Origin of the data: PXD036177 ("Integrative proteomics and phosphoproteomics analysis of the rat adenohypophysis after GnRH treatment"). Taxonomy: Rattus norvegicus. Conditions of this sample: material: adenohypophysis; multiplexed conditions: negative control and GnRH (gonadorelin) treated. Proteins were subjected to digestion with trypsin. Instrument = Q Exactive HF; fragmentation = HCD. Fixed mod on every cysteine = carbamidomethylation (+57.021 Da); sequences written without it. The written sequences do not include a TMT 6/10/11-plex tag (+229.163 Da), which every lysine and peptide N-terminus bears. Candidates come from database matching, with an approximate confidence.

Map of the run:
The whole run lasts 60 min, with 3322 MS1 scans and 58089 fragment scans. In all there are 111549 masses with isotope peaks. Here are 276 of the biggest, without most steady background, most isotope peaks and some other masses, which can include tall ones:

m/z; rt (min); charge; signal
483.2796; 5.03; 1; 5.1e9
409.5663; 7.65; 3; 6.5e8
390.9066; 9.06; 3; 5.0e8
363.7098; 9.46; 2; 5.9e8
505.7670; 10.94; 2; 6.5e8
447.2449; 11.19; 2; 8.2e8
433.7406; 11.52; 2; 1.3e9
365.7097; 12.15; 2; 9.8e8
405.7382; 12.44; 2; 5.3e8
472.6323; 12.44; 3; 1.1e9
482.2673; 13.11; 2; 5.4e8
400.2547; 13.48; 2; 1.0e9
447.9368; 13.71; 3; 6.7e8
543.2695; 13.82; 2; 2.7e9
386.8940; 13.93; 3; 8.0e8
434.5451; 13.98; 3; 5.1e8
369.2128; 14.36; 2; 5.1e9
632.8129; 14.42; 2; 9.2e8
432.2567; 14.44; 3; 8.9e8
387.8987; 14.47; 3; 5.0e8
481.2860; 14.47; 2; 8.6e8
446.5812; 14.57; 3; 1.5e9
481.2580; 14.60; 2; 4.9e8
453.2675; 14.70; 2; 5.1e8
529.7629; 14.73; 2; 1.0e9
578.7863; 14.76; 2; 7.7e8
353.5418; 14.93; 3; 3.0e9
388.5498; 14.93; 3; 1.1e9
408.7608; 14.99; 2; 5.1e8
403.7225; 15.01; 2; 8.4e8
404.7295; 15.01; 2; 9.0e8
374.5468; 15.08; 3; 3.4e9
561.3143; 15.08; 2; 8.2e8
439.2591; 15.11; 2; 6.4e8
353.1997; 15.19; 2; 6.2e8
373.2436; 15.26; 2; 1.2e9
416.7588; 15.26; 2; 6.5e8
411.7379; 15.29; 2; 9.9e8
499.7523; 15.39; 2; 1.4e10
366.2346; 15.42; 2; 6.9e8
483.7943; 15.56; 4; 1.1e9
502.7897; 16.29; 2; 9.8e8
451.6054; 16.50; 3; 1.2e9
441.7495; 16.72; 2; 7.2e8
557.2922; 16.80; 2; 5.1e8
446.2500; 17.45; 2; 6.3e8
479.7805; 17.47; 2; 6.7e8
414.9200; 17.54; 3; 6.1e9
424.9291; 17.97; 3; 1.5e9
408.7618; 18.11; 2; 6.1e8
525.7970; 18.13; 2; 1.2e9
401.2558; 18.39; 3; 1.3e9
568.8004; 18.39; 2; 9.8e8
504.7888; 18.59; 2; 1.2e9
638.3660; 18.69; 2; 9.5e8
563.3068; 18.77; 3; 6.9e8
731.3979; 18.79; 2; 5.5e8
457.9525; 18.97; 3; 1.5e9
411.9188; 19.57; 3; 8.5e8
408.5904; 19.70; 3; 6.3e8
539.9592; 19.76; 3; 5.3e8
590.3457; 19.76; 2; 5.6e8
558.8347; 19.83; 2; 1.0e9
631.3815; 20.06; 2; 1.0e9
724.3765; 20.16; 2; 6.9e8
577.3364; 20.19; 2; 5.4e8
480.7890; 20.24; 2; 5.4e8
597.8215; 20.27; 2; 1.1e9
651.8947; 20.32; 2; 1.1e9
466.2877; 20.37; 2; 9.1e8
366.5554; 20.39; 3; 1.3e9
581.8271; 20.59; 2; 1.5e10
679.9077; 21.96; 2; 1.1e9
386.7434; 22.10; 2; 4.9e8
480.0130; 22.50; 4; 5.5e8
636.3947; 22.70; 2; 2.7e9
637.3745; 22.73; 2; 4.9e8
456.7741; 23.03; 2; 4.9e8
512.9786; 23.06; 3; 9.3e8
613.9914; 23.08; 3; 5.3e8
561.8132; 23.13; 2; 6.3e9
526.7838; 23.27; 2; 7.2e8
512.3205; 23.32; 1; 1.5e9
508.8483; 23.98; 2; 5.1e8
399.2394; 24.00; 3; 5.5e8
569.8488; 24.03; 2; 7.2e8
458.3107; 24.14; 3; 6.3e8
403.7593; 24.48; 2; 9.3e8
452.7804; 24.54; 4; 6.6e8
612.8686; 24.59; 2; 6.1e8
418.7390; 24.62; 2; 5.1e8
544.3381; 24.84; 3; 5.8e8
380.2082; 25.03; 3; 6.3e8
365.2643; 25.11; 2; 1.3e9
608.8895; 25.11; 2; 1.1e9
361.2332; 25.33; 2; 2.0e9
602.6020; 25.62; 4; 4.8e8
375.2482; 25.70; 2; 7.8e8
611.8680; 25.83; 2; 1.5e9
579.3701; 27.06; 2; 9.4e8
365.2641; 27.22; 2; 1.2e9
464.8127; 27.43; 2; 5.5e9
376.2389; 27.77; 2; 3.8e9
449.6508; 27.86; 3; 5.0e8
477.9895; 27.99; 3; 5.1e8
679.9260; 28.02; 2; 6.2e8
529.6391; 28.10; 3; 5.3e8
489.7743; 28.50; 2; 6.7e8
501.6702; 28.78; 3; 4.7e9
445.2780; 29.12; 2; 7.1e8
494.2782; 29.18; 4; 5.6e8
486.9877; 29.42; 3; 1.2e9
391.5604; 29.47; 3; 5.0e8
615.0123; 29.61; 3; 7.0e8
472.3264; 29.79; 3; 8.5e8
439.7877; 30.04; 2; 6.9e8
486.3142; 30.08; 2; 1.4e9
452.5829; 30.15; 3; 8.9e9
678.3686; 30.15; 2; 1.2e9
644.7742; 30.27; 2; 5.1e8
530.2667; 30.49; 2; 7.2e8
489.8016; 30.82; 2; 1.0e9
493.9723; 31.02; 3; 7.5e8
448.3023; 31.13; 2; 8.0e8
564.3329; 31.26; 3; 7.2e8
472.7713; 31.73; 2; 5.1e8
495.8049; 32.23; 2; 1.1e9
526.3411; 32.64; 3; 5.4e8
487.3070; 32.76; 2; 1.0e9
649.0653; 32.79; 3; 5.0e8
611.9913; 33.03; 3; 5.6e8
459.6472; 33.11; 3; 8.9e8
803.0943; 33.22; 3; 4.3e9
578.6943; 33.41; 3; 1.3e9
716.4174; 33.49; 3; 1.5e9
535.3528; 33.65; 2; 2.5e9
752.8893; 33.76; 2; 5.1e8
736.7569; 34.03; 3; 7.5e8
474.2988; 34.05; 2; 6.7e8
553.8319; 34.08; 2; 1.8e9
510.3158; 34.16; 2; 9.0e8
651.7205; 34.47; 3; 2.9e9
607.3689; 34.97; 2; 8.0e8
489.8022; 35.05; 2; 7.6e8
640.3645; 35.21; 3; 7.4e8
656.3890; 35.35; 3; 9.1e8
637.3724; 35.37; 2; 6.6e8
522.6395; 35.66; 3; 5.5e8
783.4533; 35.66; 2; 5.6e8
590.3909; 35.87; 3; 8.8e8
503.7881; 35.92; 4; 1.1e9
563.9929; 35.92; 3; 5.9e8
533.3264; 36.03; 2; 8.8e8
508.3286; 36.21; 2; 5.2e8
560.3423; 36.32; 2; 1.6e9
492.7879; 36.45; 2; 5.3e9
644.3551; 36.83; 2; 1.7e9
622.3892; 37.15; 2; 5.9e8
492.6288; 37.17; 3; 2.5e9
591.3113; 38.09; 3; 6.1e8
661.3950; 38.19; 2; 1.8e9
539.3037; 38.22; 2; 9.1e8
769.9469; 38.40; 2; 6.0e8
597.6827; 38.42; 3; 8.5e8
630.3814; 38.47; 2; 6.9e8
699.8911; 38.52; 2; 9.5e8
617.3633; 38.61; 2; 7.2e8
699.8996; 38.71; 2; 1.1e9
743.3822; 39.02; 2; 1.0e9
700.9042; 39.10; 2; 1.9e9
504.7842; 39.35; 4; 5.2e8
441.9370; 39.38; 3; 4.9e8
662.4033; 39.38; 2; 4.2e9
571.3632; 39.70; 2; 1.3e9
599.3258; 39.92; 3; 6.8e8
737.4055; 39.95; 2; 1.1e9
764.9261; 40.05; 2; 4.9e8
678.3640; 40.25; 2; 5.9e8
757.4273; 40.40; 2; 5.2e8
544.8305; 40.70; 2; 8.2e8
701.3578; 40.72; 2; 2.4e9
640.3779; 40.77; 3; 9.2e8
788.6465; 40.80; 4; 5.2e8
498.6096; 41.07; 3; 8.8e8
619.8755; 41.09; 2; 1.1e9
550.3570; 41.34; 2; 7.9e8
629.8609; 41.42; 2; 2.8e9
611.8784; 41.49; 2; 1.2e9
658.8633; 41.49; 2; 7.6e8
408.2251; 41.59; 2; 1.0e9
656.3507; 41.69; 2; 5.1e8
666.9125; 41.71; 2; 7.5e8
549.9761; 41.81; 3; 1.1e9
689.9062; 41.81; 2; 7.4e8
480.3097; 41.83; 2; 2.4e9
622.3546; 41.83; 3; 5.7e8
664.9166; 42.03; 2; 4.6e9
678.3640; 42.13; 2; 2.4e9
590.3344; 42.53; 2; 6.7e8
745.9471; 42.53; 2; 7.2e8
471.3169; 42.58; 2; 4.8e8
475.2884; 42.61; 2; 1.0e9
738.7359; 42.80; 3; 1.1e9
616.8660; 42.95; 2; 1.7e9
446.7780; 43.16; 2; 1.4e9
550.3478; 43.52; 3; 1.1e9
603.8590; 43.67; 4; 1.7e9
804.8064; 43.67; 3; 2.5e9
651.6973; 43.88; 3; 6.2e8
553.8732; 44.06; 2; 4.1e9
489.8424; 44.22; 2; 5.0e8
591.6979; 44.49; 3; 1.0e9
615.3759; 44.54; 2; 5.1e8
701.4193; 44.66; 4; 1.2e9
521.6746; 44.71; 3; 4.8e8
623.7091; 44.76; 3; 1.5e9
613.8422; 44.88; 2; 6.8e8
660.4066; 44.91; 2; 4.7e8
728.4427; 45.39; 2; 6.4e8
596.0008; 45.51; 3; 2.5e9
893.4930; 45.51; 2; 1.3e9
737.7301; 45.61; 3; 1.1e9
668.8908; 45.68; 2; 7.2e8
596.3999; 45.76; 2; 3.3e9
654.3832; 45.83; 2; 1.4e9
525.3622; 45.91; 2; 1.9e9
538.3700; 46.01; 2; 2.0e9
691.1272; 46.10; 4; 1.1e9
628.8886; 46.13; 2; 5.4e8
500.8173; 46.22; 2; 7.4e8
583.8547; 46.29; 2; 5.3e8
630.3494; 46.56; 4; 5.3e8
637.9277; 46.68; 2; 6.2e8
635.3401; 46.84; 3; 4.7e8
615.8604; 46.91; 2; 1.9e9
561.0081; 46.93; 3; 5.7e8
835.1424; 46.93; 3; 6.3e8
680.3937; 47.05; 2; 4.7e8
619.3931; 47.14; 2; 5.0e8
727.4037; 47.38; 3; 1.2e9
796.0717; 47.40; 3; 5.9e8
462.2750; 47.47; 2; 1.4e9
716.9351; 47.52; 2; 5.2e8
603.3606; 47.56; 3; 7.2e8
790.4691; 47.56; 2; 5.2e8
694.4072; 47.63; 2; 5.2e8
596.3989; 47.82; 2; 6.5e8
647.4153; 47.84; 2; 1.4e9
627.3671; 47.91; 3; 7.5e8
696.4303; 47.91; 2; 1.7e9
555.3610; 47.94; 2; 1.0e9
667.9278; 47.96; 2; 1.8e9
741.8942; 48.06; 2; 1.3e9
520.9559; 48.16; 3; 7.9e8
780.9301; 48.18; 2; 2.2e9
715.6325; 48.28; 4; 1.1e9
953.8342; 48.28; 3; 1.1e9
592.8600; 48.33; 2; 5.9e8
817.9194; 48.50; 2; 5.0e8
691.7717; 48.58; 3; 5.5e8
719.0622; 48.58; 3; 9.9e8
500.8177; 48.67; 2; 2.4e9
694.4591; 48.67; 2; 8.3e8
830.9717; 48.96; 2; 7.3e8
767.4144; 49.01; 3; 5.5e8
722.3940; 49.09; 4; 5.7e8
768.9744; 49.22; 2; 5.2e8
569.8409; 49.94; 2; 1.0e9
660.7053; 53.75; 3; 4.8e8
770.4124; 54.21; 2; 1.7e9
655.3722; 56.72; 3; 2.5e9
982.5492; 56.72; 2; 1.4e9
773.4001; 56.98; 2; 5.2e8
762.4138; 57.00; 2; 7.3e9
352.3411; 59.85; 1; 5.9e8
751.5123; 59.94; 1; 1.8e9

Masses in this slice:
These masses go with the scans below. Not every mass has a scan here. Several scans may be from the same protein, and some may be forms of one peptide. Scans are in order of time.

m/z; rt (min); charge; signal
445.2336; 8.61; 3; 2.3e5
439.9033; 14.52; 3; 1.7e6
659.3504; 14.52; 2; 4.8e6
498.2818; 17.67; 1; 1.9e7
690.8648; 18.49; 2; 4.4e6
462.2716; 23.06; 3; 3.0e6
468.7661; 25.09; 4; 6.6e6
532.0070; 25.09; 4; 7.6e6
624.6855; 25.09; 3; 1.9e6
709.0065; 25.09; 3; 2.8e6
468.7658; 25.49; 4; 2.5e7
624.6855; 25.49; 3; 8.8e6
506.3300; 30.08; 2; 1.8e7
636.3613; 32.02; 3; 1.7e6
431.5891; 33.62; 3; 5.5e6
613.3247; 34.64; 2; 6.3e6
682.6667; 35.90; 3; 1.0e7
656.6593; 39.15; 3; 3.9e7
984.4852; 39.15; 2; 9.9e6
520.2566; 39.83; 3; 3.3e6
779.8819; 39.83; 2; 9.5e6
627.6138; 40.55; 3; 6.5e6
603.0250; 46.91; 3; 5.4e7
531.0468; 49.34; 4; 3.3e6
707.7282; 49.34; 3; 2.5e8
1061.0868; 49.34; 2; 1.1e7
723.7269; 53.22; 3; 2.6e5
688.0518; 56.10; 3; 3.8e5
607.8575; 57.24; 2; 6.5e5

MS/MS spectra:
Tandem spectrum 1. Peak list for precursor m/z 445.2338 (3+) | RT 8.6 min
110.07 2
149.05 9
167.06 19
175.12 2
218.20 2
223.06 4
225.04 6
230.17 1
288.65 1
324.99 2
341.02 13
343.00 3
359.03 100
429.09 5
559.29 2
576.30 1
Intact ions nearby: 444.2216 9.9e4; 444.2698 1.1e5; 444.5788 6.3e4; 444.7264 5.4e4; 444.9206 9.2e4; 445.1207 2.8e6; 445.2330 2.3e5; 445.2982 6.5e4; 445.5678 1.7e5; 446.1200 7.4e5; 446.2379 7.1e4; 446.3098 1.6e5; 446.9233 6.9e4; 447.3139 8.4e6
Suggested sequence: AAGM(ox)AGAGAGAGAR
Assignment confidence: 60%
Other possibilities: none of these, 40%
Marked peaks:
| m/z | ion |
|---|---|
| 175.12 | y1 |
| 230.17 | tag ion |
| 559.29 | y7 |
| 576.30 | b4 |

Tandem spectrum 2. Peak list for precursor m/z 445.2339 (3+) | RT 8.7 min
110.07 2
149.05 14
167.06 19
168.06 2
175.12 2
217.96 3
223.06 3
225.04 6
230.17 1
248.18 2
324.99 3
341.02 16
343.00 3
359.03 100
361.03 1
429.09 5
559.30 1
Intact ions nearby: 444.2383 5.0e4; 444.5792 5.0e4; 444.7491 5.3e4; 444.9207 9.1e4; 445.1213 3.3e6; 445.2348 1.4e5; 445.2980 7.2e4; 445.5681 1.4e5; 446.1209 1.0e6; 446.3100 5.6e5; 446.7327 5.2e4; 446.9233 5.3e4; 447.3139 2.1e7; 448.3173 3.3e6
Suggested sequence: AAGM(ox)AGAGAGAGAR
Assignment confidence: 60%
Other possibilities: none of these, 40%
Marked peaks:
| m/z | ion |
|---|---|
| 175.12 | y1 |
| 230.17 | tag ion |
| 559.30 | y7 |

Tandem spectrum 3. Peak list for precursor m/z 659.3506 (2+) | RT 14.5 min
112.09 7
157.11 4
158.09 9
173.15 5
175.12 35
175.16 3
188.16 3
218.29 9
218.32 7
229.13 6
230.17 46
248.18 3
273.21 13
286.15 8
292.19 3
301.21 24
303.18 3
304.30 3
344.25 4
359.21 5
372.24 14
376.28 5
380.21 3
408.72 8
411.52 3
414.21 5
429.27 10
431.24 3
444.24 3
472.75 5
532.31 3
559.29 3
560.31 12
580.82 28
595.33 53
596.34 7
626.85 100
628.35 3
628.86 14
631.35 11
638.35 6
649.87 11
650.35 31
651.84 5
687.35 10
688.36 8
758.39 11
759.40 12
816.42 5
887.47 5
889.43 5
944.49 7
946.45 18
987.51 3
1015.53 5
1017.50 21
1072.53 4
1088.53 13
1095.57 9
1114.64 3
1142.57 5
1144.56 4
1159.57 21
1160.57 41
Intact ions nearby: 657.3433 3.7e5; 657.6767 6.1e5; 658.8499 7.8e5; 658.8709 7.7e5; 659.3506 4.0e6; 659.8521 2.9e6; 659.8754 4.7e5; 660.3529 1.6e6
Suggested sequence: AAGMAGAGAGAGAR
Assignment confidence: 99%
Marked peaks:
| m/z | ion |
|---|---|
| 112.09 | imm. R-17 |
| 157.11 | y1-18 |
| 158.09 | y1-17 |
| 175.12 | y1 |
| 229.13 | y2-17 |
| 230.17 | tag ion |
| 273.21 | a1 |
| 286.15 | y3-17 |
| 301.21 | b1 |
| 303.18 | y3 |
| 344.25 | a2 |
| 372.24 | b2 |
| 414.21 | y5-17 |
| 429.27 | b3 |
| 431.24 | y5 |
| 532.31 | a4 |
| 559.29 | y7 |
| 560.31 | b4 |
| 631.35 | b5 |
| 650.35 | parent-18^2 |
| 687.35 | y9 |
| 688.36 | b6 |
| 758.39 | y10 |
| 759.40 | b7 |
| 816.42 | b8 |
| 887.47 | b9 |
| 889.43 | y11 |
| 944.49 | b10 |
| 946.45 | y12 |
| 1015.53 | b11 |
| 1017.50 | y13 |
| 1072.53 | b12 |

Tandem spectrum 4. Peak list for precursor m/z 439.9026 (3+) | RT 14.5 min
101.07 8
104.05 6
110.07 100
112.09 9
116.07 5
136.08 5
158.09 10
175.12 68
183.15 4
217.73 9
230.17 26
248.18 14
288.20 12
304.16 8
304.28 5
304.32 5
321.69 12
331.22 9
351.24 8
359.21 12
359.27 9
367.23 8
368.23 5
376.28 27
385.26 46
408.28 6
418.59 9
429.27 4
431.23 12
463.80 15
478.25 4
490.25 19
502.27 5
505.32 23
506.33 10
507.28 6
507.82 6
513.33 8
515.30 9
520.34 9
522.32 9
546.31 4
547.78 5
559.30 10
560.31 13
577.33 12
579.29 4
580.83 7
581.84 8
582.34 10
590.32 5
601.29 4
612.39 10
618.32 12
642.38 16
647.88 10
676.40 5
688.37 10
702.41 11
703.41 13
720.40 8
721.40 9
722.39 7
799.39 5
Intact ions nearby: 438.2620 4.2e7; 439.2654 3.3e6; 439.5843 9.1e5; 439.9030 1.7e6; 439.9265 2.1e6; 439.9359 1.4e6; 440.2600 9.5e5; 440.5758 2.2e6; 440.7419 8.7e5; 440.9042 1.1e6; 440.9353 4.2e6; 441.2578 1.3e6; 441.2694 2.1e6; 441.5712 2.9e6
The same neutral mass as scan 3, at another charge and at about the same time. Shared peaks include scan 3's b3, b4, b6, y1, y5 and y7.
Suggested sequence: AAGMAGAGAGAGAR
Assignment confidence: 99%
Marked peaks:
| m/z | ion |
|---|---|
| 104.05 | imm. M |
| 112.09 | imm. R-17 |
| 158.09 | y1-17 |
| 175.12 | y1 |
| 230.17 | tag ion |
| 429.27 | b3 |
| 431.23 | y5 |
| 502.27 | y6 |
| 559.30 | y7 |
| 560.31 | b4 |
| 688.37 | b6 |

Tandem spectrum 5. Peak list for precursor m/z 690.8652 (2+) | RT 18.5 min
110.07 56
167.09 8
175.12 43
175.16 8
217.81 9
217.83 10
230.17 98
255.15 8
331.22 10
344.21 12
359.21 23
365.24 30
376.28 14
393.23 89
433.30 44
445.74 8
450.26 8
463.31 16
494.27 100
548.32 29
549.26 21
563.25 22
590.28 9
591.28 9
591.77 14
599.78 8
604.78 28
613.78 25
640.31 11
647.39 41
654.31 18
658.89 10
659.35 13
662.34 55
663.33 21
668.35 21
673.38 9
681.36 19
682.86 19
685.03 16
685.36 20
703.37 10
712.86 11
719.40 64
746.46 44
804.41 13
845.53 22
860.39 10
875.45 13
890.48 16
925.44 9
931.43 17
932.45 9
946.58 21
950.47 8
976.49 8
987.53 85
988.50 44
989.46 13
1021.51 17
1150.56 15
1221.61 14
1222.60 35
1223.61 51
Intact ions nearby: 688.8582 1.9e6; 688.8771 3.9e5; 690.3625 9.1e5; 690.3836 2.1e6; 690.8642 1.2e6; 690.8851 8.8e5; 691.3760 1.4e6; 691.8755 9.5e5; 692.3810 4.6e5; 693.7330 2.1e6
Suggested sequence: EACLTATTQR with an M+1 precursor
Assignment confidence: 90%
Marked peaks:
| m/z | ion |
|---|---|
| 175.12 | y1 |
| 230.17 | tag ion |
| 331.22 | a1 |
| 359.21 | b1 |
| 590.28 | b3 |
| 659.35 | y6-18 |
| 681.36 | parent-18^2 |
| 685.36 | b4-18 |
| 703.37 | b4 |
| 804.41 | b5 |
| 875.45 | b6 |
| 950.47 | y8 |
| 976.49 | b7 |
| 1021.51 | y9 |

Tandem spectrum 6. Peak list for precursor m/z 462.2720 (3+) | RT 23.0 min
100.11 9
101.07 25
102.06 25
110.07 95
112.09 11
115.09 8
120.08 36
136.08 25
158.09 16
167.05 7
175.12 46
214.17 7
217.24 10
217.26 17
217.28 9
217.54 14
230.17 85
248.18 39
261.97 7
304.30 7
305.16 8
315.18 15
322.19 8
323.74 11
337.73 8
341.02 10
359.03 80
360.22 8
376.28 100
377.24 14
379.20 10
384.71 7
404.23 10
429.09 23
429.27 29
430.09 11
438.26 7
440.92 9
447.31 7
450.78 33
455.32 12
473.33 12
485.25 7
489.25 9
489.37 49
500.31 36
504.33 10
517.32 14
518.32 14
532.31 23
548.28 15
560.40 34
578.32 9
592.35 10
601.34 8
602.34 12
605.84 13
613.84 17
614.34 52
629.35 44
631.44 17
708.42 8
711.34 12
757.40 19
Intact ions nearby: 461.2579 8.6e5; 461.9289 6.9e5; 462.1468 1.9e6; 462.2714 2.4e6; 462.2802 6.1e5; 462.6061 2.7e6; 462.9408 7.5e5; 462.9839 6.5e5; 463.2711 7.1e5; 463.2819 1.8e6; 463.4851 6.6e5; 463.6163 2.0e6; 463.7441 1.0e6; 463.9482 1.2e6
Suggested sequence: SKPEYFR
Assignment confidence: 90%
Marked peaks:
| m/z | ion |
|---|---|
| 102.06 | imm. E |
| 112.09 | imm. R-17 |
| 120.08 | imm. F |
| 136.08 | imm. Y |
| 158.09 | y1-17 |
| 175.12 | y1 |
| 230.17 | tag ion |
| 305.16 | y2-17 |
| 322.19 | y2 |
| 337.73 | b2^2 |
| 450.78 | b4^2 |
| 485.25 | y3 |
| 532.31 | b5^2 |
| 605.84 | b6^2 |
| 711.34 | y5 |

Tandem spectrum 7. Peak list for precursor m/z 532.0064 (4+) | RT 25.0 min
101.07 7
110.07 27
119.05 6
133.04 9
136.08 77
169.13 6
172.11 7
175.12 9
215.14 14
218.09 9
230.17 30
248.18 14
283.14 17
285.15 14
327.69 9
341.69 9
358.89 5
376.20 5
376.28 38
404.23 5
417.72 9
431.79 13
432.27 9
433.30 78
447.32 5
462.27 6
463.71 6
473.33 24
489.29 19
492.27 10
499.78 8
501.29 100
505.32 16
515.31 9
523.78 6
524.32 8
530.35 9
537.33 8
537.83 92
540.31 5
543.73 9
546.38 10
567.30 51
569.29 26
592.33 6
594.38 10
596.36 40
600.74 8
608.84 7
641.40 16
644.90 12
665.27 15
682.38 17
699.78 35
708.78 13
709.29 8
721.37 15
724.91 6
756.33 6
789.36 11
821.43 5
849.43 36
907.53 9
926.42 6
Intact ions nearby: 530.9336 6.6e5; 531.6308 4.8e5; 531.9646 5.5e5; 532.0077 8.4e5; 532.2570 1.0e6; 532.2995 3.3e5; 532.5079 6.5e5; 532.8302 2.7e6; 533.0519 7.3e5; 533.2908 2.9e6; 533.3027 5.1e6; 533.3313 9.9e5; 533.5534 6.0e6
Suggested sequence: FDCHHCNESLYGK
Assignment confidence: 99%
Marked peaks:
| m/z | ion |
|---|---|
| 110.07 | imm. H |
| 133.04 | imm. C(cam) |
| 136.08 | imm. Y |
| 230.17 | tag ion |
| 376.28 | y1 |
| 433.30 | y2 |
| 463.71 | b5^2 |
| 492.27 | b2 |
| 543.73 | b6^2 |
| 596.36 | y3 |
| 600.74 | b7^2 |
| 665.27 | b8^2 |
| 699.78 | b9-18^2 |
| 708.78 | b9^2 |
| 756.33 | b10-18^2 |
| 789.36 | b4 |
| 926.42 | b5 |

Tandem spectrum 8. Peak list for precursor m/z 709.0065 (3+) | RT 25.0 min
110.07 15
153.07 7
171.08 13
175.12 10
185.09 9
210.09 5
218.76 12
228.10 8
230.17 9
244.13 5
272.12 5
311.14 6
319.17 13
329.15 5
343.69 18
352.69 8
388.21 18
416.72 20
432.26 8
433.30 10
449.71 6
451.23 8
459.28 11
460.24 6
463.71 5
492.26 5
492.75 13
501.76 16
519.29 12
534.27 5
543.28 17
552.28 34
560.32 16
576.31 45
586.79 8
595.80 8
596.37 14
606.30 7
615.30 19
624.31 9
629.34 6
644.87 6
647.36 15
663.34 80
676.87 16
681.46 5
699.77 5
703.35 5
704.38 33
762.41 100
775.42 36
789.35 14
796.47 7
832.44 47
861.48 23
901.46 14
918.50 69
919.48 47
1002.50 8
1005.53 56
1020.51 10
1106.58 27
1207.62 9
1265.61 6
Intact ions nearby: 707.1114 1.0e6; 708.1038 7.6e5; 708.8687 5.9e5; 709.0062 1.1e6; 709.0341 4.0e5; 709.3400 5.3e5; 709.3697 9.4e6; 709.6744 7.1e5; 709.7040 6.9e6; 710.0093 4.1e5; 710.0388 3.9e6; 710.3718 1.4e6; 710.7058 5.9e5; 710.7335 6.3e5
The same neutral mass as scan 7, at another charge and at about the same time. Recurring here: scan 7's b2, b4, b5^2, y2 and y3.
Suggested sequence: FDCHHCNESLYGK
Assignment confidence: 90%
Marked peaks:
| m/z | ion |
|---|---|
| 110.07 | imm. H |
| 230.17 | tag ion |
| 433.30 | y2 |
| 463.71 | b5^2 |
| 492.26 | b2 |
| 596.37 | y3 |
| 624.31 | a3 |
| 699.77 | b9-18^2 |
| 789.35 | b4 |
| 796.47 | y5 |
Apparently also in the isolation window: SAATSGAGSTTSGVVSGSLGSR (3+, m/z 709.37): y1 175.12, y3 319.17, y4 432.26, b3 459.28, y5 519.29, b4 560.32, y6 576.31, y7 663.34, b6 704.38, y8 762.41, b7 775.42, b8 832.44, y10 918.50, y11 1005.53, b10 1020.51, y12 1106.58, y13 1207.62, b13 1265.61

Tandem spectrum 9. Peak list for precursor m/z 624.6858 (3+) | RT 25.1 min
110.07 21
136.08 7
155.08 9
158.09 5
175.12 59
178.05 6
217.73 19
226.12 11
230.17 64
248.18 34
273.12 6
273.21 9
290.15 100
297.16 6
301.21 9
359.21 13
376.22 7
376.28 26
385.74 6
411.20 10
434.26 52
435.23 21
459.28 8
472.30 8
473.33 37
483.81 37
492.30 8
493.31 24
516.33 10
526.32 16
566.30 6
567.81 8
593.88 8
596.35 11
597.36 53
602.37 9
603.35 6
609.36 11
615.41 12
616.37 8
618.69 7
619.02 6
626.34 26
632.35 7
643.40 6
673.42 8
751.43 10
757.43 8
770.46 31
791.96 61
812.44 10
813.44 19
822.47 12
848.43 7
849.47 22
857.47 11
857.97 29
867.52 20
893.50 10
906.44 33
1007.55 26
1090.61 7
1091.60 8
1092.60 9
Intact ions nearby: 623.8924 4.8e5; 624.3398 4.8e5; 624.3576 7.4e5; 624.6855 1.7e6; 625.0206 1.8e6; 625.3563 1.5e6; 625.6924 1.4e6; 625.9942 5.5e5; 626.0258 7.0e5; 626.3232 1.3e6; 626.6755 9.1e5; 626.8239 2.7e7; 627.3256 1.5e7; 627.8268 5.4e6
Suggested sequence: EIHKPGYLAN(deam)DR
Assignment confidence: 99%
Marked peaks:
| m/z | ion |
|---|---|
| 110.07 | imm. H |
| 136.08 | imm. Y |
| 158.09 | y1-17 |
| 175.12 | y1 |
| 230.17 | tag ion |
| 273.12 | y2-17 |
| 290.15 | y2 |
| 359.21 | b1 |
| 472.30 | b2 |
| 483.81 | b4^2 |
| 609.36 | b3 |
| 618.69 | parent-18^3 |
| 619.02 | parent-17^3 |
| 632.35 | y9^2 |
| 757.43 | y11^2 |
| 791.96 | b10^2 |
| 849.47 | b11^2 |
| 906.44 | y8 |

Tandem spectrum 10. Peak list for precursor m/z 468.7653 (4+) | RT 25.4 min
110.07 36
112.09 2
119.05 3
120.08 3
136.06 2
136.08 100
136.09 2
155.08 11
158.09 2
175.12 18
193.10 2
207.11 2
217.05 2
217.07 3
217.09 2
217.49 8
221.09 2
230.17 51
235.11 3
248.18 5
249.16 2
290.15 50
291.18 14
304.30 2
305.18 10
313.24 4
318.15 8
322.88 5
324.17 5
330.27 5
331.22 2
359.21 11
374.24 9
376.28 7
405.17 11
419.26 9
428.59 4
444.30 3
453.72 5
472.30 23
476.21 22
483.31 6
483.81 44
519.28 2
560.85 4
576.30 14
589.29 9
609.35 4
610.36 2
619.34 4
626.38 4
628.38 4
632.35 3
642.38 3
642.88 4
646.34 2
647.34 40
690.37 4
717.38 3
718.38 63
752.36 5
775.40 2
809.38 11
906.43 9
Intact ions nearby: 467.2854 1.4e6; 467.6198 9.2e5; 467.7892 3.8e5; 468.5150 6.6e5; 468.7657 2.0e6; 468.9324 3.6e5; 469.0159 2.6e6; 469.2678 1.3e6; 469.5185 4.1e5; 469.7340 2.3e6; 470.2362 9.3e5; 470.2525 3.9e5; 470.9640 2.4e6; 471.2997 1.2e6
The same neutral mass as scan 9, in a different charge state and at about the same time. Shared peaks include scan 9's b1, b2, b3, b4^2, y1, y2, y8 and y9^2.
Suggested sequence: EIHKPGYLAN(deam)DR
Assignment confidence: 99%
Marked peaks:
| m/z | ion |
|---|---|
| 110.07 | imm. H |
| 112.09 | imm. R-17 |
| 136.08 | imm. Y |
| 155.08 | internal PG |
| 158.09 | y1-17 |
| 175.12 | y1 |
| 193.10 | internal GY-28 |
| 221.09 | internal GY |
| 230.17 | tag ion |
| 290.15 | y2 |
| 305.18 | b3^2 |
| 318.15 | internal PGY |
| 322.88 | b4^3 |
| 331.22 | a1 |
| 359.21 | b1 |
| 374.24 | b6^3 |
| 405.17 | y3 |
| 428.59 | b7^3 |
| 444.30 | a2 |
| 453.72 | y8^2 |
| 472.30 | b2 |
| 476.21 | y4 |
| 483.81 | b4^2 |
| 560.85 | b6^2 |
| 589.29 | y5 |
| 609.35 | b3 |
| 632.35 | y9^2 |
| 642.38 | b7^2 |
| 642.88 | b7^2 isotope |
| 752.36 | y6 |
| 809.38 | y7 |
| 906.43 | y8 |

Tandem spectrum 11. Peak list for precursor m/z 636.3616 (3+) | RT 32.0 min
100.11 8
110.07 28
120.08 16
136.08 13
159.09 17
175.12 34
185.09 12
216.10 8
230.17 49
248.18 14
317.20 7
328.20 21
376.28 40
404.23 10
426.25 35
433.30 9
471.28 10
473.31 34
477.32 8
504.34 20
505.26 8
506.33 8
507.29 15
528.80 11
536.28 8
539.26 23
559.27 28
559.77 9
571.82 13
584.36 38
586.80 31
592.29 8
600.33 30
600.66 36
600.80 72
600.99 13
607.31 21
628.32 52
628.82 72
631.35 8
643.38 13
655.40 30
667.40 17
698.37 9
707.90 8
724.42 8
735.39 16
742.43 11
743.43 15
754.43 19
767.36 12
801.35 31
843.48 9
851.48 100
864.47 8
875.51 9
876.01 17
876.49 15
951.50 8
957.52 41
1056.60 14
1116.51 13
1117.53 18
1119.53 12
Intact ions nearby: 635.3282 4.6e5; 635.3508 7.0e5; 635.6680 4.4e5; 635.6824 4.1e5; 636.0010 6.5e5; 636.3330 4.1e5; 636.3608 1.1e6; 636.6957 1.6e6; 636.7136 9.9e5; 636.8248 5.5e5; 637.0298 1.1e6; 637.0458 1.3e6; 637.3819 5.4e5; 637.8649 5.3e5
Suggested sequence: SPGIASTNVPSYQK
Assignment confidence: 99%
Marked peaks:
| m/z | ion |
|---|---|
| 136.08 | imm. Y |
| 230.17 | tag ion |
| 317.20 | b1 |
| 376.28 | y1 |
| 426.25 | y5^2 |
| 471.28 | b3 |
| 504.34 | y2 |
| 584.36 | b4 |
| 655.40 | b5 |
| 667.40 | y3 |
| 724.42 | b6-18 |
| 742.43 | b6 |
| 754.43 | y4 |
| 843.48 | b7 |
| 851.48 | y5 |
| 957.52 | b8 |
| 1056.60 | b9 |

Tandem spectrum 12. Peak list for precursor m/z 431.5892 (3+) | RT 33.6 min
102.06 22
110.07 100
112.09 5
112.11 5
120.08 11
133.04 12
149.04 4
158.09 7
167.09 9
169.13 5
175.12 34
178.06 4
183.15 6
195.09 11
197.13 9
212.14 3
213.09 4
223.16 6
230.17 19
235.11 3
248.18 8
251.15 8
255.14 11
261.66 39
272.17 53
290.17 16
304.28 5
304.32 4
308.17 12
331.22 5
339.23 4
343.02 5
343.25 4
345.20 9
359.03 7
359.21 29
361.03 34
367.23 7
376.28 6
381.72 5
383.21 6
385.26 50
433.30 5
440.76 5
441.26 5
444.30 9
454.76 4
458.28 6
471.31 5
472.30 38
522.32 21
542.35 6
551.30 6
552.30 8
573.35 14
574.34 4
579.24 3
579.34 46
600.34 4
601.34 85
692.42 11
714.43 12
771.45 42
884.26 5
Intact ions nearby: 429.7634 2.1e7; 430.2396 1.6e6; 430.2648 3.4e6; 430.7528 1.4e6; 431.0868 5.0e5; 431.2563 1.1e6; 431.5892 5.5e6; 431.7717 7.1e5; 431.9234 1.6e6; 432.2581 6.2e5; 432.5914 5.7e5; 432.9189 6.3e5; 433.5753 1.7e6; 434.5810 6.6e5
Suggested sequence: ELELGHLPR
Assignment confidence: 99%
Marked peaks:
| m/z | ion |
|---|---|
| 102.06 | imm. E |
| 110.07 | imm. H |
| 112.09 | imm. R-17 |
| 158.09 | y1-17 |
| 167.09 | internal GH-28 |
| 175.12 | y1 |
| 195.09 | internal GH |
| 223.16 | internal HL-28 |
| 230.17 | tag ion |
| 251.15 | internal HL |
| 255.14 | y2-17 |
| 261.66 | y4^2 |
| 272.17 | y2 |
| 290.17 | y5^2 |
| 308.17 | internal LGH |
| 331.22 | a1 |
| 359.21 | b1 |
| 385.26 | y3 |
| 444.30 | a2 |
| 454.76 | b6^2 |
| 472.30 | b2 |
| 522.32 | y4 |
| 573.35 | a3 |
| 579.34 | y5 |
| 601.34 | b3 |
| 692.42 | y6 |
| 714.43 | b4 |
| 771.45 | b5 |

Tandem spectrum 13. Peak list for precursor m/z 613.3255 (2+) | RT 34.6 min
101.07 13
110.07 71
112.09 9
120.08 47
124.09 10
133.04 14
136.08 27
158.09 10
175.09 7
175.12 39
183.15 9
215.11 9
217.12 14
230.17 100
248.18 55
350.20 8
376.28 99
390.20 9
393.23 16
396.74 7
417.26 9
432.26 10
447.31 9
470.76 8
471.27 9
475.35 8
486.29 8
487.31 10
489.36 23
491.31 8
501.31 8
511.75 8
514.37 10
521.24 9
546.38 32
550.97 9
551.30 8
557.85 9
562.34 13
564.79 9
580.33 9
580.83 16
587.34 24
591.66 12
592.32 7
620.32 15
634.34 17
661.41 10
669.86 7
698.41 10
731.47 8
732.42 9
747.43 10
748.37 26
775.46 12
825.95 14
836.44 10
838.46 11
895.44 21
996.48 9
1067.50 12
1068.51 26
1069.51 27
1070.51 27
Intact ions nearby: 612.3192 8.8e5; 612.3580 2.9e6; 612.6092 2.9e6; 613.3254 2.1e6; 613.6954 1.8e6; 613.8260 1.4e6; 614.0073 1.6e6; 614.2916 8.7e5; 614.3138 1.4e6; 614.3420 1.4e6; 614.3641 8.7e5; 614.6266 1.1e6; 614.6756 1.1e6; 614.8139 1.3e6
Suggested sequence: CMVQFVGR
Assignment confidence: 99%
Marked peaks:
| m/z | ion |
|---|---|
| 101.07 | imm. Q |
| 112.09 | imm. R-17 |
| 120.08 | imm. F |
| 133.04 | imm. C(cam) |
| 158.09 | y1-17 |
| 175.12 | y1 |
| 215.11 | y2-17 |
| 230.17 | tag ion |
| 390.20 | b1 |
| 521.24 | b2 |
| 592.32 | a3 |
| 620.32 | b3 |
| 748.37 | b4 |
| 836.44 | y7 |
| 895.44 | b5 |

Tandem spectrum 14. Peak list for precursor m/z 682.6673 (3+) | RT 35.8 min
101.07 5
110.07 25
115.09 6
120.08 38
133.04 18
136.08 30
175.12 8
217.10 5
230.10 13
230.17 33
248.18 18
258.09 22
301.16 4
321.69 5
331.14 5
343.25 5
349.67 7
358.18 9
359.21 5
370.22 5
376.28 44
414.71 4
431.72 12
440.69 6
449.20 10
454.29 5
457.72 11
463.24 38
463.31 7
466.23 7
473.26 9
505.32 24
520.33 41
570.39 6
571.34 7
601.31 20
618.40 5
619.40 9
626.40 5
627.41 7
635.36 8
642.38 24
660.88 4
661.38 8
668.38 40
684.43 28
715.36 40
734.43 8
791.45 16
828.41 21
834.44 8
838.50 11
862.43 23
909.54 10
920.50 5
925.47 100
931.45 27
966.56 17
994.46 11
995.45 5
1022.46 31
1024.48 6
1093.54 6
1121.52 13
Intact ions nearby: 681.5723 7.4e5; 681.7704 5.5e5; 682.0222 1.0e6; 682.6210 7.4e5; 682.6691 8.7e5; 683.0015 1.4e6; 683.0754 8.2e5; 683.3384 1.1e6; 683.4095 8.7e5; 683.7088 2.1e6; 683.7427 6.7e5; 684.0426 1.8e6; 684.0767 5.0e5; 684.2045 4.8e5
Suggested sequence: ENQNFCVPCYEK
Assignment confidence: 99%
Marked peaks:
| m/z | ion |
|---|---|
| 101.07 | imm. Q |
| 120.08 | imm. F |
| 133.04 | imm. C(cam) |
| 136.08 | imm. Y |
| 230.10 | internal PC-28 |
| 230.17 | tag ion |
| 258.09 | internal PC |
| 359.21 | b1 |
| 376.28 | y1 |
| 414.71 | y4^2 |
| 463.24 | y5^2 |
| 473.26 | b2 |
| 505.32 | y2 |
| 601.31 | b3 |
| 668.38 | y3 |
| 715.36 | b4 |
| 828.41 | y4 |
| 862.43 | b5 |
| 925.47 | y5 |
| 994.46 | a6 |
| 1022.46 | b6 |
| 1093.54 | a7 |
| 1121.52 | b7 |

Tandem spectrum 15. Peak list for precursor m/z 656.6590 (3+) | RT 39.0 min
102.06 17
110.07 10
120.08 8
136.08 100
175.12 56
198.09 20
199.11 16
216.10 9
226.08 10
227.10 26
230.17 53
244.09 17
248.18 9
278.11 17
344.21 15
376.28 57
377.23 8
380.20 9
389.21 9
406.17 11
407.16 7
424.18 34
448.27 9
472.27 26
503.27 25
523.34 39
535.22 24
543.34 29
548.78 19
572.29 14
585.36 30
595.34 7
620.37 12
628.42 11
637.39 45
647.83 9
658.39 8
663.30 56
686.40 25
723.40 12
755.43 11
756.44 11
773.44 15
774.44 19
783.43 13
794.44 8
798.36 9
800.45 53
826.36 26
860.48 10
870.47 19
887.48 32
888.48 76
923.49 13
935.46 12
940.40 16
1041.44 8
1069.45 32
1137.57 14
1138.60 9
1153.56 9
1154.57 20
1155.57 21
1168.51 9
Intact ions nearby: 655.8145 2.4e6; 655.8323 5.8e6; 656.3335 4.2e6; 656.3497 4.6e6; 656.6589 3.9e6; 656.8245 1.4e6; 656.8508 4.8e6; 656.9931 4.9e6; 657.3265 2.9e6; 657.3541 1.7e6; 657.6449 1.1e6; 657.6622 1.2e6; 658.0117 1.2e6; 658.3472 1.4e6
Suggested sequence: SADCYNEVYNFK
Assignment confidence: 99%
Marked peaks:
| m/z | ion |
|---|---|
| 102.06 | imm. E |
| 120.08 | imm. F |
| 136.08 | imm. Y |
| 230.17 | tag ion |
| 376.28 | y1 |
| 503.27 | b3 |
| 523.34 | y2 |
| 620.37 | y3-17 |
| 637.39 | y3 |
| 663.30 | b4 |
| 798.36 | a5 |
| 800.45 | y4 |
| 826.36 | b5 |
| 940.40 | b6 |
| 1069.45 | b7 |
| 1168.51 | b8 |

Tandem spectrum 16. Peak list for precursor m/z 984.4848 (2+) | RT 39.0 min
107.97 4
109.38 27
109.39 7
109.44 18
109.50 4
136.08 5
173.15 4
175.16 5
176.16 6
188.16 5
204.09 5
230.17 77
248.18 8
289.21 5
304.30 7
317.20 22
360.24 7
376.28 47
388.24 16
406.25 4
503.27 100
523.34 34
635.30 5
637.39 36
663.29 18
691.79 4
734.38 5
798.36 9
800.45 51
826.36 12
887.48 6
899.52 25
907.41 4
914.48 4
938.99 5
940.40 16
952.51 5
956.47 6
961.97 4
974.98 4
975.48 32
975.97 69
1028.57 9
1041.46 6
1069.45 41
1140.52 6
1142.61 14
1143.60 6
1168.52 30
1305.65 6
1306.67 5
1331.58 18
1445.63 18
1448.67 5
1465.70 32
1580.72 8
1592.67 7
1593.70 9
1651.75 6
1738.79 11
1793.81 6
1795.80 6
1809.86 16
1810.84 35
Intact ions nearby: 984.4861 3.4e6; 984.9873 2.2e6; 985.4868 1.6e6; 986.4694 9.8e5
Same neutral mass as scan 15, at another charge and at about the same time. Shared peaks include scan 15's b5, b6, b7, b8, y1, y2, y3 and y4.
Suggested sequence: SADCYNEVYNFK
Assignment confidence: 99%
Marked peaks:
| m/z | ion |
|---|---|
| 136.08 | imm. Y |
| 230.17 | tag ion |
| 289.21 | a1 |
| 317.20 | b1 |
| 360.24 | a2 |
| 376.28 | y1 |
| 388.24 | b2 |
| 503.27 | b3 |
| 523.34 | y2 |
| 635.30 | a4 |
| 637.39 | y3 |
| 663.29 | b4 |
| 798.36 | a5 |
| 800.45 | y4 |
| 826.36 | b5 |
| 899.52 | y5 |
| 940.40 | b6 |
| 975.48 | parent-18^2 |
| 975.97 | parent-17^2 |
| 1028.57 | y6 |
| 1041.46 | a7 |
| 1069.45 | b7 |
| 1140.52 | a8 |
| 1142.61 | y7 |
| 1168.52 | b8 |
| 1305.65 | y8 |
| 1331.58 | b9 |
| 1445.63 | b10 |
| 1448.67 | y9-17 |
| 1465.70 | y9 |
| 1580.72 | y10 |
| 1592.67 | b11 |
| 1651.75 | y11 |

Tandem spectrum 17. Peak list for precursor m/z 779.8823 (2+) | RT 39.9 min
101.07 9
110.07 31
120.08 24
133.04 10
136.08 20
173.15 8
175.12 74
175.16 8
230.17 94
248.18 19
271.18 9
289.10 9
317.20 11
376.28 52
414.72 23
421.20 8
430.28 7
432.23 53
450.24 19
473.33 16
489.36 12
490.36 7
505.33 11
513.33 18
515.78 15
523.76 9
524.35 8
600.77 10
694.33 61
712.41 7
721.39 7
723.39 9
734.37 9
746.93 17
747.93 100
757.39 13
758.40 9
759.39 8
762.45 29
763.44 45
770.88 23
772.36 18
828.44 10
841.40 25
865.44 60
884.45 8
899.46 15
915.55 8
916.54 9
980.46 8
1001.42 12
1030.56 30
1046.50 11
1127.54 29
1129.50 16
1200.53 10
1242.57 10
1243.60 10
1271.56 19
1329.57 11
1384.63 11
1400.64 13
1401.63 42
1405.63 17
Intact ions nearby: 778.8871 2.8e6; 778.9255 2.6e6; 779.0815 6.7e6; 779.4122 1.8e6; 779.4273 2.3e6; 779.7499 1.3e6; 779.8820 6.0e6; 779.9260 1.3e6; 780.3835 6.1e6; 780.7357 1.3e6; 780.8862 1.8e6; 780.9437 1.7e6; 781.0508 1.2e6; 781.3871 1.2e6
Suggested sequence: SDFDFCQAAIR
Assignment confidence: 99%
Marked peaks:
| m/z | ion |
|---|---|
| 101.07 | imm. Q |
| 120.08 | imm. F |
| 133.04 | imm. C(cam) |
| 175.12 | y1 |
| 230.17 | tag ion |
| 271.18 | y2-17 |
| 317.20 | b1 |
| 430.28 | y4 |
| 432.23 | b2 |
| 694.33 | b4 |
| 770.88 | parent-18^2 |
| 841.40 | b5 |
| 865.44 | y7 |
| 980.46 | y8 |
| 1001.42 | b6 |
| 1127.54 | y9 |
| 1129.50 | b7 |
| 1200.53 | b8 |
| 1242.57 | y10 |
| 1271.56 | b9 |
| 1384.63 | b10 |

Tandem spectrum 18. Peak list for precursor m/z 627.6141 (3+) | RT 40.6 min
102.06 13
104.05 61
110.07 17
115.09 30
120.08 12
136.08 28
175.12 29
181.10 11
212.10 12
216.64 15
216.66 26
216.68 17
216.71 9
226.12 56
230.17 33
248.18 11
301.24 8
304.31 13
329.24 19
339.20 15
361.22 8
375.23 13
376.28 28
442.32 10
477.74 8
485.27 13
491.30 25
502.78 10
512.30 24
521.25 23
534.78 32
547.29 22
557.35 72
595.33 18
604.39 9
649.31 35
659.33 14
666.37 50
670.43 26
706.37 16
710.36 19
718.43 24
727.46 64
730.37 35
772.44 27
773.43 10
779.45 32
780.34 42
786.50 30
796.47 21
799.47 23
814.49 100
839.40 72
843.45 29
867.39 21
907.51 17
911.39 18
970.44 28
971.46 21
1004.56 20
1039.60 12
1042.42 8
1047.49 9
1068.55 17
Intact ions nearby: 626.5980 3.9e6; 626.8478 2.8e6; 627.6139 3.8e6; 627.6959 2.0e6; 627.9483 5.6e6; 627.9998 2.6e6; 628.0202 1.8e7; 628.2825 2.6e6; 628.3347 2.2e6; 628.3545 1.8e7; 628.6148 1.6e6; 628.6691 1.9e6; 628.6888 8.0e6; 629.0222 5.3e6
Suggested sequence: ETSYEMMMQCVSR
Assignment confidence: 99%
Marked peaks:
| m/z | ion |
|---|---|
| 102.06 | imm. E |
| 104.05 | imm. M |
| 136.08 | imm. Y |
| 175.12 | y1 |
| 230.17 | tag ion |
| 361.22 | y3 |
| 521.25 | y4 |
| 547.29 | b3 |
| 649.31 | y5 |
| 710.36 | b4 |
| 780.34 | y6 |
| 839.40 | b5 |
| 911.39 | y7 |
| 970.44 | b6 |

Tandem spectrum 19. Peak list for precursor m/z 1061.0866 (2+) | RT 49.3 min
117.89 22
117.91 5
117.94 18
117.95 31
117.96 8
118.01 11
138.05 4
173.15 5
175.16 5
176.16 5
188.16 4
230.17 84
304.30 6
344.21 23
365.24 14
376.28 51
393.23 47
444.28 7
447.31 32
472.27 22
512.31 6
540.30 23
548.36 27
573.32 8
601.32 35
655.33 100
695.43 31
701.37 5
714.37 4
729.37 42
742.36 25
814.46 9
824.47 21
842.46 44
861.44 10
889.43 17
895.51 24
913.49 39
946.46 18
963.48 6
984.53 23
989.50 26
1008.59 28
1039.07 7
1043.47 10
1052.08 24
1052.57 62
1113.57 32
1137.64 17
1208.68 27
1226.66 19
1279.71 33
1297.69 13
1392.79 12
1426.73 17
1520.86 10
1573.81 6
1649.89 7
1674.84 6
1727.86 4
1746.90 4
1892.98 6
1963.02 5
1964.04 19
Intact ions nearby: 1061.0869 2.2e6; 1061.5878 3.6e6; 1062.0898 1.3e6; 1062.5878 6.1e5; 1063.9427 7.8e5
Suggested sequence: NQEQLAAELAEFTAK
Assignment confidence: 99%
Marked peaks:
| m/z | ion |
|---|---|
| 230.17 | tag ion |
| 344.21 | b1 |
| 376.28 | y1 |
| 444.28 | a2 |
| 447.31 | y2 |
| 472.27 | b2 |
| 548.36 | y3 |
| 573.32 | a3 |
| 601.32 | b3 |
| 695.43 | y4 |
| 701.37 | a4 |
| 729.37 | b4 |
| 814.46 | a5 |
| 824.47 | y5 |
| 842.46 | b5 |
| 895.51 | y6 |
| 913.49 | b6 |
| 984.53 | b7 |
| 1008.59 | y7 |
| 1052.08 | parent-18^2 |
| 1052.57 | parent-17^2 |
| 1113.57 | b8 |
| 1137.64 | y8 |
| 1208.68 | y9 |
| 1226.66 | b9 |
| 1279.71 | y10 |
| 1297.69 | b10 |
| 1392.79 | y11 |
| 1426.73 | b11 |
| 1520.86 | y12 |
| 1573.81 | b12 |
| 1649.89 | y13 |
| 1674.84 | b13 |

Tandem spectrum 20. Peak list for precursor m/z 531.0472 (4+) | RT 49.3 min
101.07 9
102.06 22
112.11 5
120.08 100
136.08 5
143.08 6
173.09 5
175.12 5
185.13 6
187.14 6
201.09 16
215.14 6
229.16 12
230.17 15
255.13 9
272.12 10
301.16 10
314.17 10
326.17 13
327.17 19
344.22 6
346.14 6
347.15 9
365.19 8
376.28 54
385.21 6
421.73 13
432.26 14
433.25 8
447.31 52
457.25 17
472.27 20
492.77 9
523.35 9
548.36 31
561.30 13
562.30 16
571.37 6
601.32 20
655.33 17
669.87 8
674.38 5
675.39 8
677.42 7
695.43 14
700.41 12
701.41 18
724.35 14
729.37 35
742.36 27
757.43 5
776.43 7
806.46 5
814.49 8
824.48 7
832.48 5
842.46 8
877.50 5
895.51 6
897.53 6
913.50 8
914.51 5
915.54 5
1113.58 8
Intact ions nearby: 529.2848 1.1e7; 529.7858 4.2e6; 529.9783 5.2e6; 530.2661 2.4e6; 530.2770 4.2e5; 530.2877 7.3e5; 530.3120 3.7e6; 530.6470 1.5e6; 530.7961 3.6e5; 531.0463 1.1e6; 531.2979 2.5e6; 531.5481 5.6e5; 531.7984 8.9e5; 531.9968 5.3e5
Same neutral mass as scan 19, at another charge and at about the same time. Recurring here: that scan's b6, b8, y1, y2, y3, y4, y5 and y6.
Suggested sequence: NQEQLAAELAEFTAK
Assignment confidence: 99%
Marked peaks:
| m/z | ion |
|---|---|
| 101.07 | imm. Q |
| 102.06 | imm. E |
| 120.08 | imm. F |
| 143.08 | internal AA |
| 173.09 | internal TA |
| 185.13 | internal LA |
| 201.09 | internal AE |
| 230.17 | tag ion |
| 272.12 | internal AAE |
| 314.17 | internal AEL |
| 344.22 | b1 |
| 376.28 | y1 |
| 385.21 | internal LAAE |
| 447.31 | y2 |
| 472.27 | b2 |
| 548.36 | y3 |
| 601.32 | b3 |
| 677.42 | y4-18 |
| 695.43 | y4 |
| 729.37 | b4 |
| 806.46 | y5-18 |
| 824.48 | y5 |
| 842.46 | b5 |
| 877.50 | y6-18 |
| 895.51 | y6 |
| 913.50 | b6 |
| 1113.58 | b8 |
Apparently also in the isolation window: LLDELTLEGVTR (3+, m/z 529.98): y1 175.12, y4 432.26, y5 561.30, b3 571.37, y6 674.38, b4 700.41

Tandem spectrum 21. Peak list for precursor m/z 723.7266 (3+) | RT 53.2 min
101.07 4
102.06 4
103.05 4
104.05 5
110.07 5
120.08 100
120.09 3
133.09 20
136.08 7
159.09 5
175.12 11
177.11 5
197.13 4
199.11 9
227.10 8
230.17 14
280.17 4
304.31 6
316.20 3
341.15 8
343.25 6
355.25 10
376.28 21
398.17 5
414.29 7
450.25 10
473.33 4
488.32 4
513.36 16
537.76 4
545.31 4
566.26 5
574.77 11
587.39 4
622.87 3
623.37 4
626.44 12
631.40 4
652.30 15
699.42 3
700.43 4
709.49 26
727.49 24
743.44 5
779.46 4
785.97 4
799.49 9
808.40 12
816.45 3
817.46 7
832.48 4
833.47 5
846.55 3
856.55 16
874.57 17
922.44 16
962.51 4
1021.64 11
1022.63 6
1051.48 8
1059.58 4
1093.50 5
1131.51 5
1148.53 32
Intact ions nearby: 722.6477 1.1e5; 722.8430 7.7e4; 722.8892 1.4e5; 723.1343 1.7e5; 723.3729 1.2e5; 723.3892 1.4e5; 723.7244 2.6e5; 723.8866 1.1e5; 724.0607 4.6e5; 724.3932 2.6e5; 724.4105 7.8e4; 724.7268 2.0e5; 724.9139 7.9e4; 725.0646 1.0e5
Suggested sequence: IAVLTFFPENGVSDFQR
Assignment confidence: 99%
Marked peaks:
| m/z | ion |
|---|---|
| 101.07 | imm. Q |
| 102.06 | imm. E |
| 120.08 | imm. F |
| 175.12 | y1 |
| 199.11 | internal PE-28 |
| 227.10 | internal PE |
| 230.17 | tag ion |
| 341.15 | internal PEN |
| 343.25 | b1 |
| 398.17 | internal PENG |
| 414.29 | b2 |
| 450.25 | y3 |
| 513.36 | b3 |
| 566.26 | y10-17^2 |
| 574.77 | y10^2 |
| 626.44 | b4 |
| 652.30 | y5 |
| 709.49 | b5-18 |
| 727.49 | b5 |
| 808.40 | y7 |
| 856.55 | b6-18 |
| 874.57 | b6 |
| 922.44 | y8 |
| 1021.64 | b7 |
| 1051.48 | y9 |
| 1131.51 | y10-17 |
| 1148.53 | y10 |

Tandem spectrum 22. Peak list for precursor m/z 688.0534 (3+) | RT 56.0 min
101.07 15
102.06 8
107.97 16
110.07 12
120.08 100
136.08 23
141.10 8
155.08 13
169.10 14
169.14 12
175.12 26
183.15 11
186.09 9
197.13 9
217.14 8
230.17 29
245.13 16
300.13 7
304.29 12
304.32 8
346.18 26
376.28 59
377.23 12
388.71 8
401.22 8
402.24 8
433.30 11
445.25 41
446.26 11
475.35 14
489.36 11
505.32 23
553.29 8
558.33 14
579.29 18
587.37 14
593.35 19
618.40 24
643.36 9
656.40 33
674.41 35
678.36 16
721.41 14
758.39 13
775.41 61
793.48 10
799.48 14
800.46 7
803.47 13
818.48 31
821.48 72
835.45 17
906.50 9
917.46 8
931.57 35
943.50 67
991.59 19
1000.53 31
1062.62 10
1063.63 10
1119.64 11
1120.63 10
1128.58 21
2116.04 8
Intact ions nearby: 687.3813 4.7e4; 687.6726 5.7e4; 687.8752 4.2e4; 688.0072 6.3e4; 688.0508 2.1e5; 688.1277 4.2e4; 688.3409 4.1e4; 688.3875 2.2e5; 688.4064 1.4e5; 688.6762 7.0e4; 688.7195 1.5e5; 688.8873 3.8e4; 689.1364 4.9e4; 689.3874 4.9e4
Suggested sequence: FPLSFLGAGPAPVFAADR
Assignment confidence: 99%
Marked peaks:
| m/z | ion |
|---|---|
| 120.08 | imm. F |
| 141.10 | internal PA-28 |
| 155.08 | internal GP |
| 169.10 | internal PA |
| 169.14 | internal PV-28 |
| 175.12 | y1 |
| 186.09 | internal GAG |
| 197.13 | internal PV |
| 230.17 | tag ion |
| 377.23 | b1 |
| 445.25 | internal PLSF |
| 558.33 | internal PLSFL |
| 579.29 | y5 |
| 587.37 | b3 |
| 656.40 | b4-18 |
| 674.41 | b4 |
| 678.36 | y6 |
| 758.39 | y7-17 |
| 775.41 | y7 |
| 793.48 | a5 |
| 803.47 | b5-18 |
| 821.48 | b5 |
| 943.50 | y9 |
| 991.59 | b7 |
| 1000.53 | y10 |
| 1062.62 | b8 |
| 1119.64 | b9 |
| 1128.58 | y12 |

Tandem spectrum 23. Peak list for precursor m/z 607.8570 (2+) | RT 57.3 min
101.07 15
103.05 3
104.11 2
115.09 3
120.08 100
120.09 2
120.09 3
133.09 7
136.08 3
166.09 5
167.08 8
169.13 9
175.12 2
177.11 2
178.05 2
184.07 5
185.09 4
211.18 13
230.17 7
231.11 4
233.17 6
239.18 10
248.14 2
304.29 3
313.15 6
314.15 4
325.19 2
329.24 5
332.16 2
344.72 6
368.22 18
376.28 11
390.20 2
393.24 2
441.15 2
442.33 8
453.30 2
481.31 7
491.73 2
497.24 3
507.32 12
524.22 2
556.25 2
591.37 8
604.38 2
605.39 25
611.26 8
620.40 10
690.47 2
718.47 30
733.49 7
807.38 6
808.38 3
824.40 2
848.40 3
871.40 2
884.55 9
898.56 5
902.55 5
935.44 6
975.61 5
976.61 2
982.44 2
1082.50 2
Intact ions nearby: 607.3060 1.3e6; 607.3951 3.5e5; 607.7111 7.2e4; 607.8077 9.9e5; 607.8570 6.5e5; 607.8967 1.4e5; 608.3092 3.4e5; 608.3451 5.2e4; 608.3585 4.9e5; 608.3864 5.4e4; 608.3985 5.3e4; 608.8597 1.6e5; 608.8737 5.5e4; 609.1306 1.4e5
Suggested sequence: VLYLPSFF
Assignment confidence: 98%
Marked peaks:
| m/z | ion |
|---|---|
| 120.08 | imm. F |
| 136.08 | imm. Y |
| 166.09 | y1 |
| 167.08 | internal PS-18 |
| 185.09 | internal PS |
| 230.17 | tag ion |
| 313.15 | y2 |
| 314.15 | internal PSF-18 |
| 329.24 | b1 |
| 332.16 | internal PSF |
| 442.33 | b2 |
| 497.24 | y4 |
| 605.39 | b3 |
| 690.47 | a4 |
| 718.47 | b4 |
| 884.55 | b6-18 |
| 902.55 | b6 |

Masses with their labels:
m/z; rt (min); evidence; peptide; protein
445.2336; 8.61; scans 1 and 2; AAGM(ox)AGAGAGAGAR (uncertain); Mtch1, if the peptide is right
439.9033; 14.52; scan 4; AAGMAGAGAGAGAR; Mtch1
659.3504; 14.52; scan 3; AAGMAGAGAGAGAR; Mtch1
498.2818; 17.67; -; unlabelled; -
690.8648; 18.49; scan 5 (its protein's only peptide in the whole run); EACLTATTQR with an M+1 precursor; Dcaf5 (rests on one peptide)
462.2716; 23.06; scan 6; SKPEYFR; Sbf2
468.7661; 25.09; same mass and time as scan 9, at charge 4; EIHKPGYLAN(deam)DR; Rdx
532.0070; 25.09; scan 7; FDCHHCNESLYGK; Fhl2
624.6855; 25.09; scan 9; EIHKPGYLAN(deam)DR; Rdx
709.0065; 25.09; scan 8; FDCHHCNESLYGK; Fhl2
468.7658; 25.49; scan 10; EIHKPGYLAN(deam)DR; Rdx
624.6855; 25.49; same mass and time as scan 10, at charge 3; EIHKPGYLAN(deam)DR; Rdx
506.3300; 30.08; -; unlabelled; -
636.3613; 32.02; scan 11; SPGIASTNVPSYQK; Sbf2
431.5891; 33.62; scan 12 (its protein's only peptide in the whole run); ELELGHLPR; Rasip1 (rests on one peptide)
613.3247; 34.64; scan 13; CMVQFVGR; Mtch1
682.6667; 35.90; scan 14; ENQNFCVPCYEK; Fhl2
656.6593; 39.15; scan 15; SADCYNEVYNFK; Tmem87a
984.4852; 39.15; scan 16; SADCYNEVYNFK; Tmem87a
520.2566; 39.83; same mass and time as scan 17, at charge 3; SDFDFCQAAIR; Thnsl1
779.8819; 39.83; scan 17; SDFDFCQAAIR; Thnsl1
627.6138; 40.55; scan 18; ETSYEMMMQCVSR; Mtch1
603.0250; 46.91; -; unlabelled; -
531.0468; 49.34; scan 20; NQEQLAAELAEFTAK; Rdx
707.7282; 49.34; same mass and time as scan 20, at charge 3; NQEQLAAELAEFTAK; Rdx
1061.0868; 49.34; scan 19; NQEQLAAELAEFTAK; Rdx
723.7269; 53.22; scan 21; IAVLTFFPENGVSDFQR; Thnsl1
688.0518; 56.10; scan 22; FPLSFLGAGPAPVFAADR; Tmem87a
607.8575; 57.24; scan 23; VLYLPSFF; Mtch1

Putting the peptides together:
- Scans 3, 4, 13, 18 and 23: 4 peptides of Mitochondrial carrier homolog 1 (Mtch1, B0BN30). These scans cover residues 16-29, 126-133, 197-209 and 222-229 of its 389 residues. Scans 1 and 2 may belong here too.
- Scans 6 and 11: 2 peptides of SET binding factor 2 (Sbf2, A0A8I6A009). These scans cover residues 1131-1137 and 1742-1755 of its 1904 residues.
- Scans 7, 8 and 14: 2 peptides of Four and a half LIM domains protein 2 (Fhl2, O35115). These scans cover residues 5-17 and 145-156 of its 279 residues.
- Scans 9, 10, 19 and 20: 2 peptides of Radixin (Rdx, Q5PQK5). These scans cover residues 181-192 and 454-468 of its 645 residues.
- Scans 15, 16 and 22: 2 peptides of Transmembrane protein 87A (Predicted) (Tmem87a, A6HPI7). These scans cover residues 26-43 and 123-134 of its 587 residues.
- Scans 17 and 21: 2 peptides of Threonine synthase-like 1 (Thnsl1, E9PTK4). These scans cover residues 401-417 and 435-445 of its 745 residues.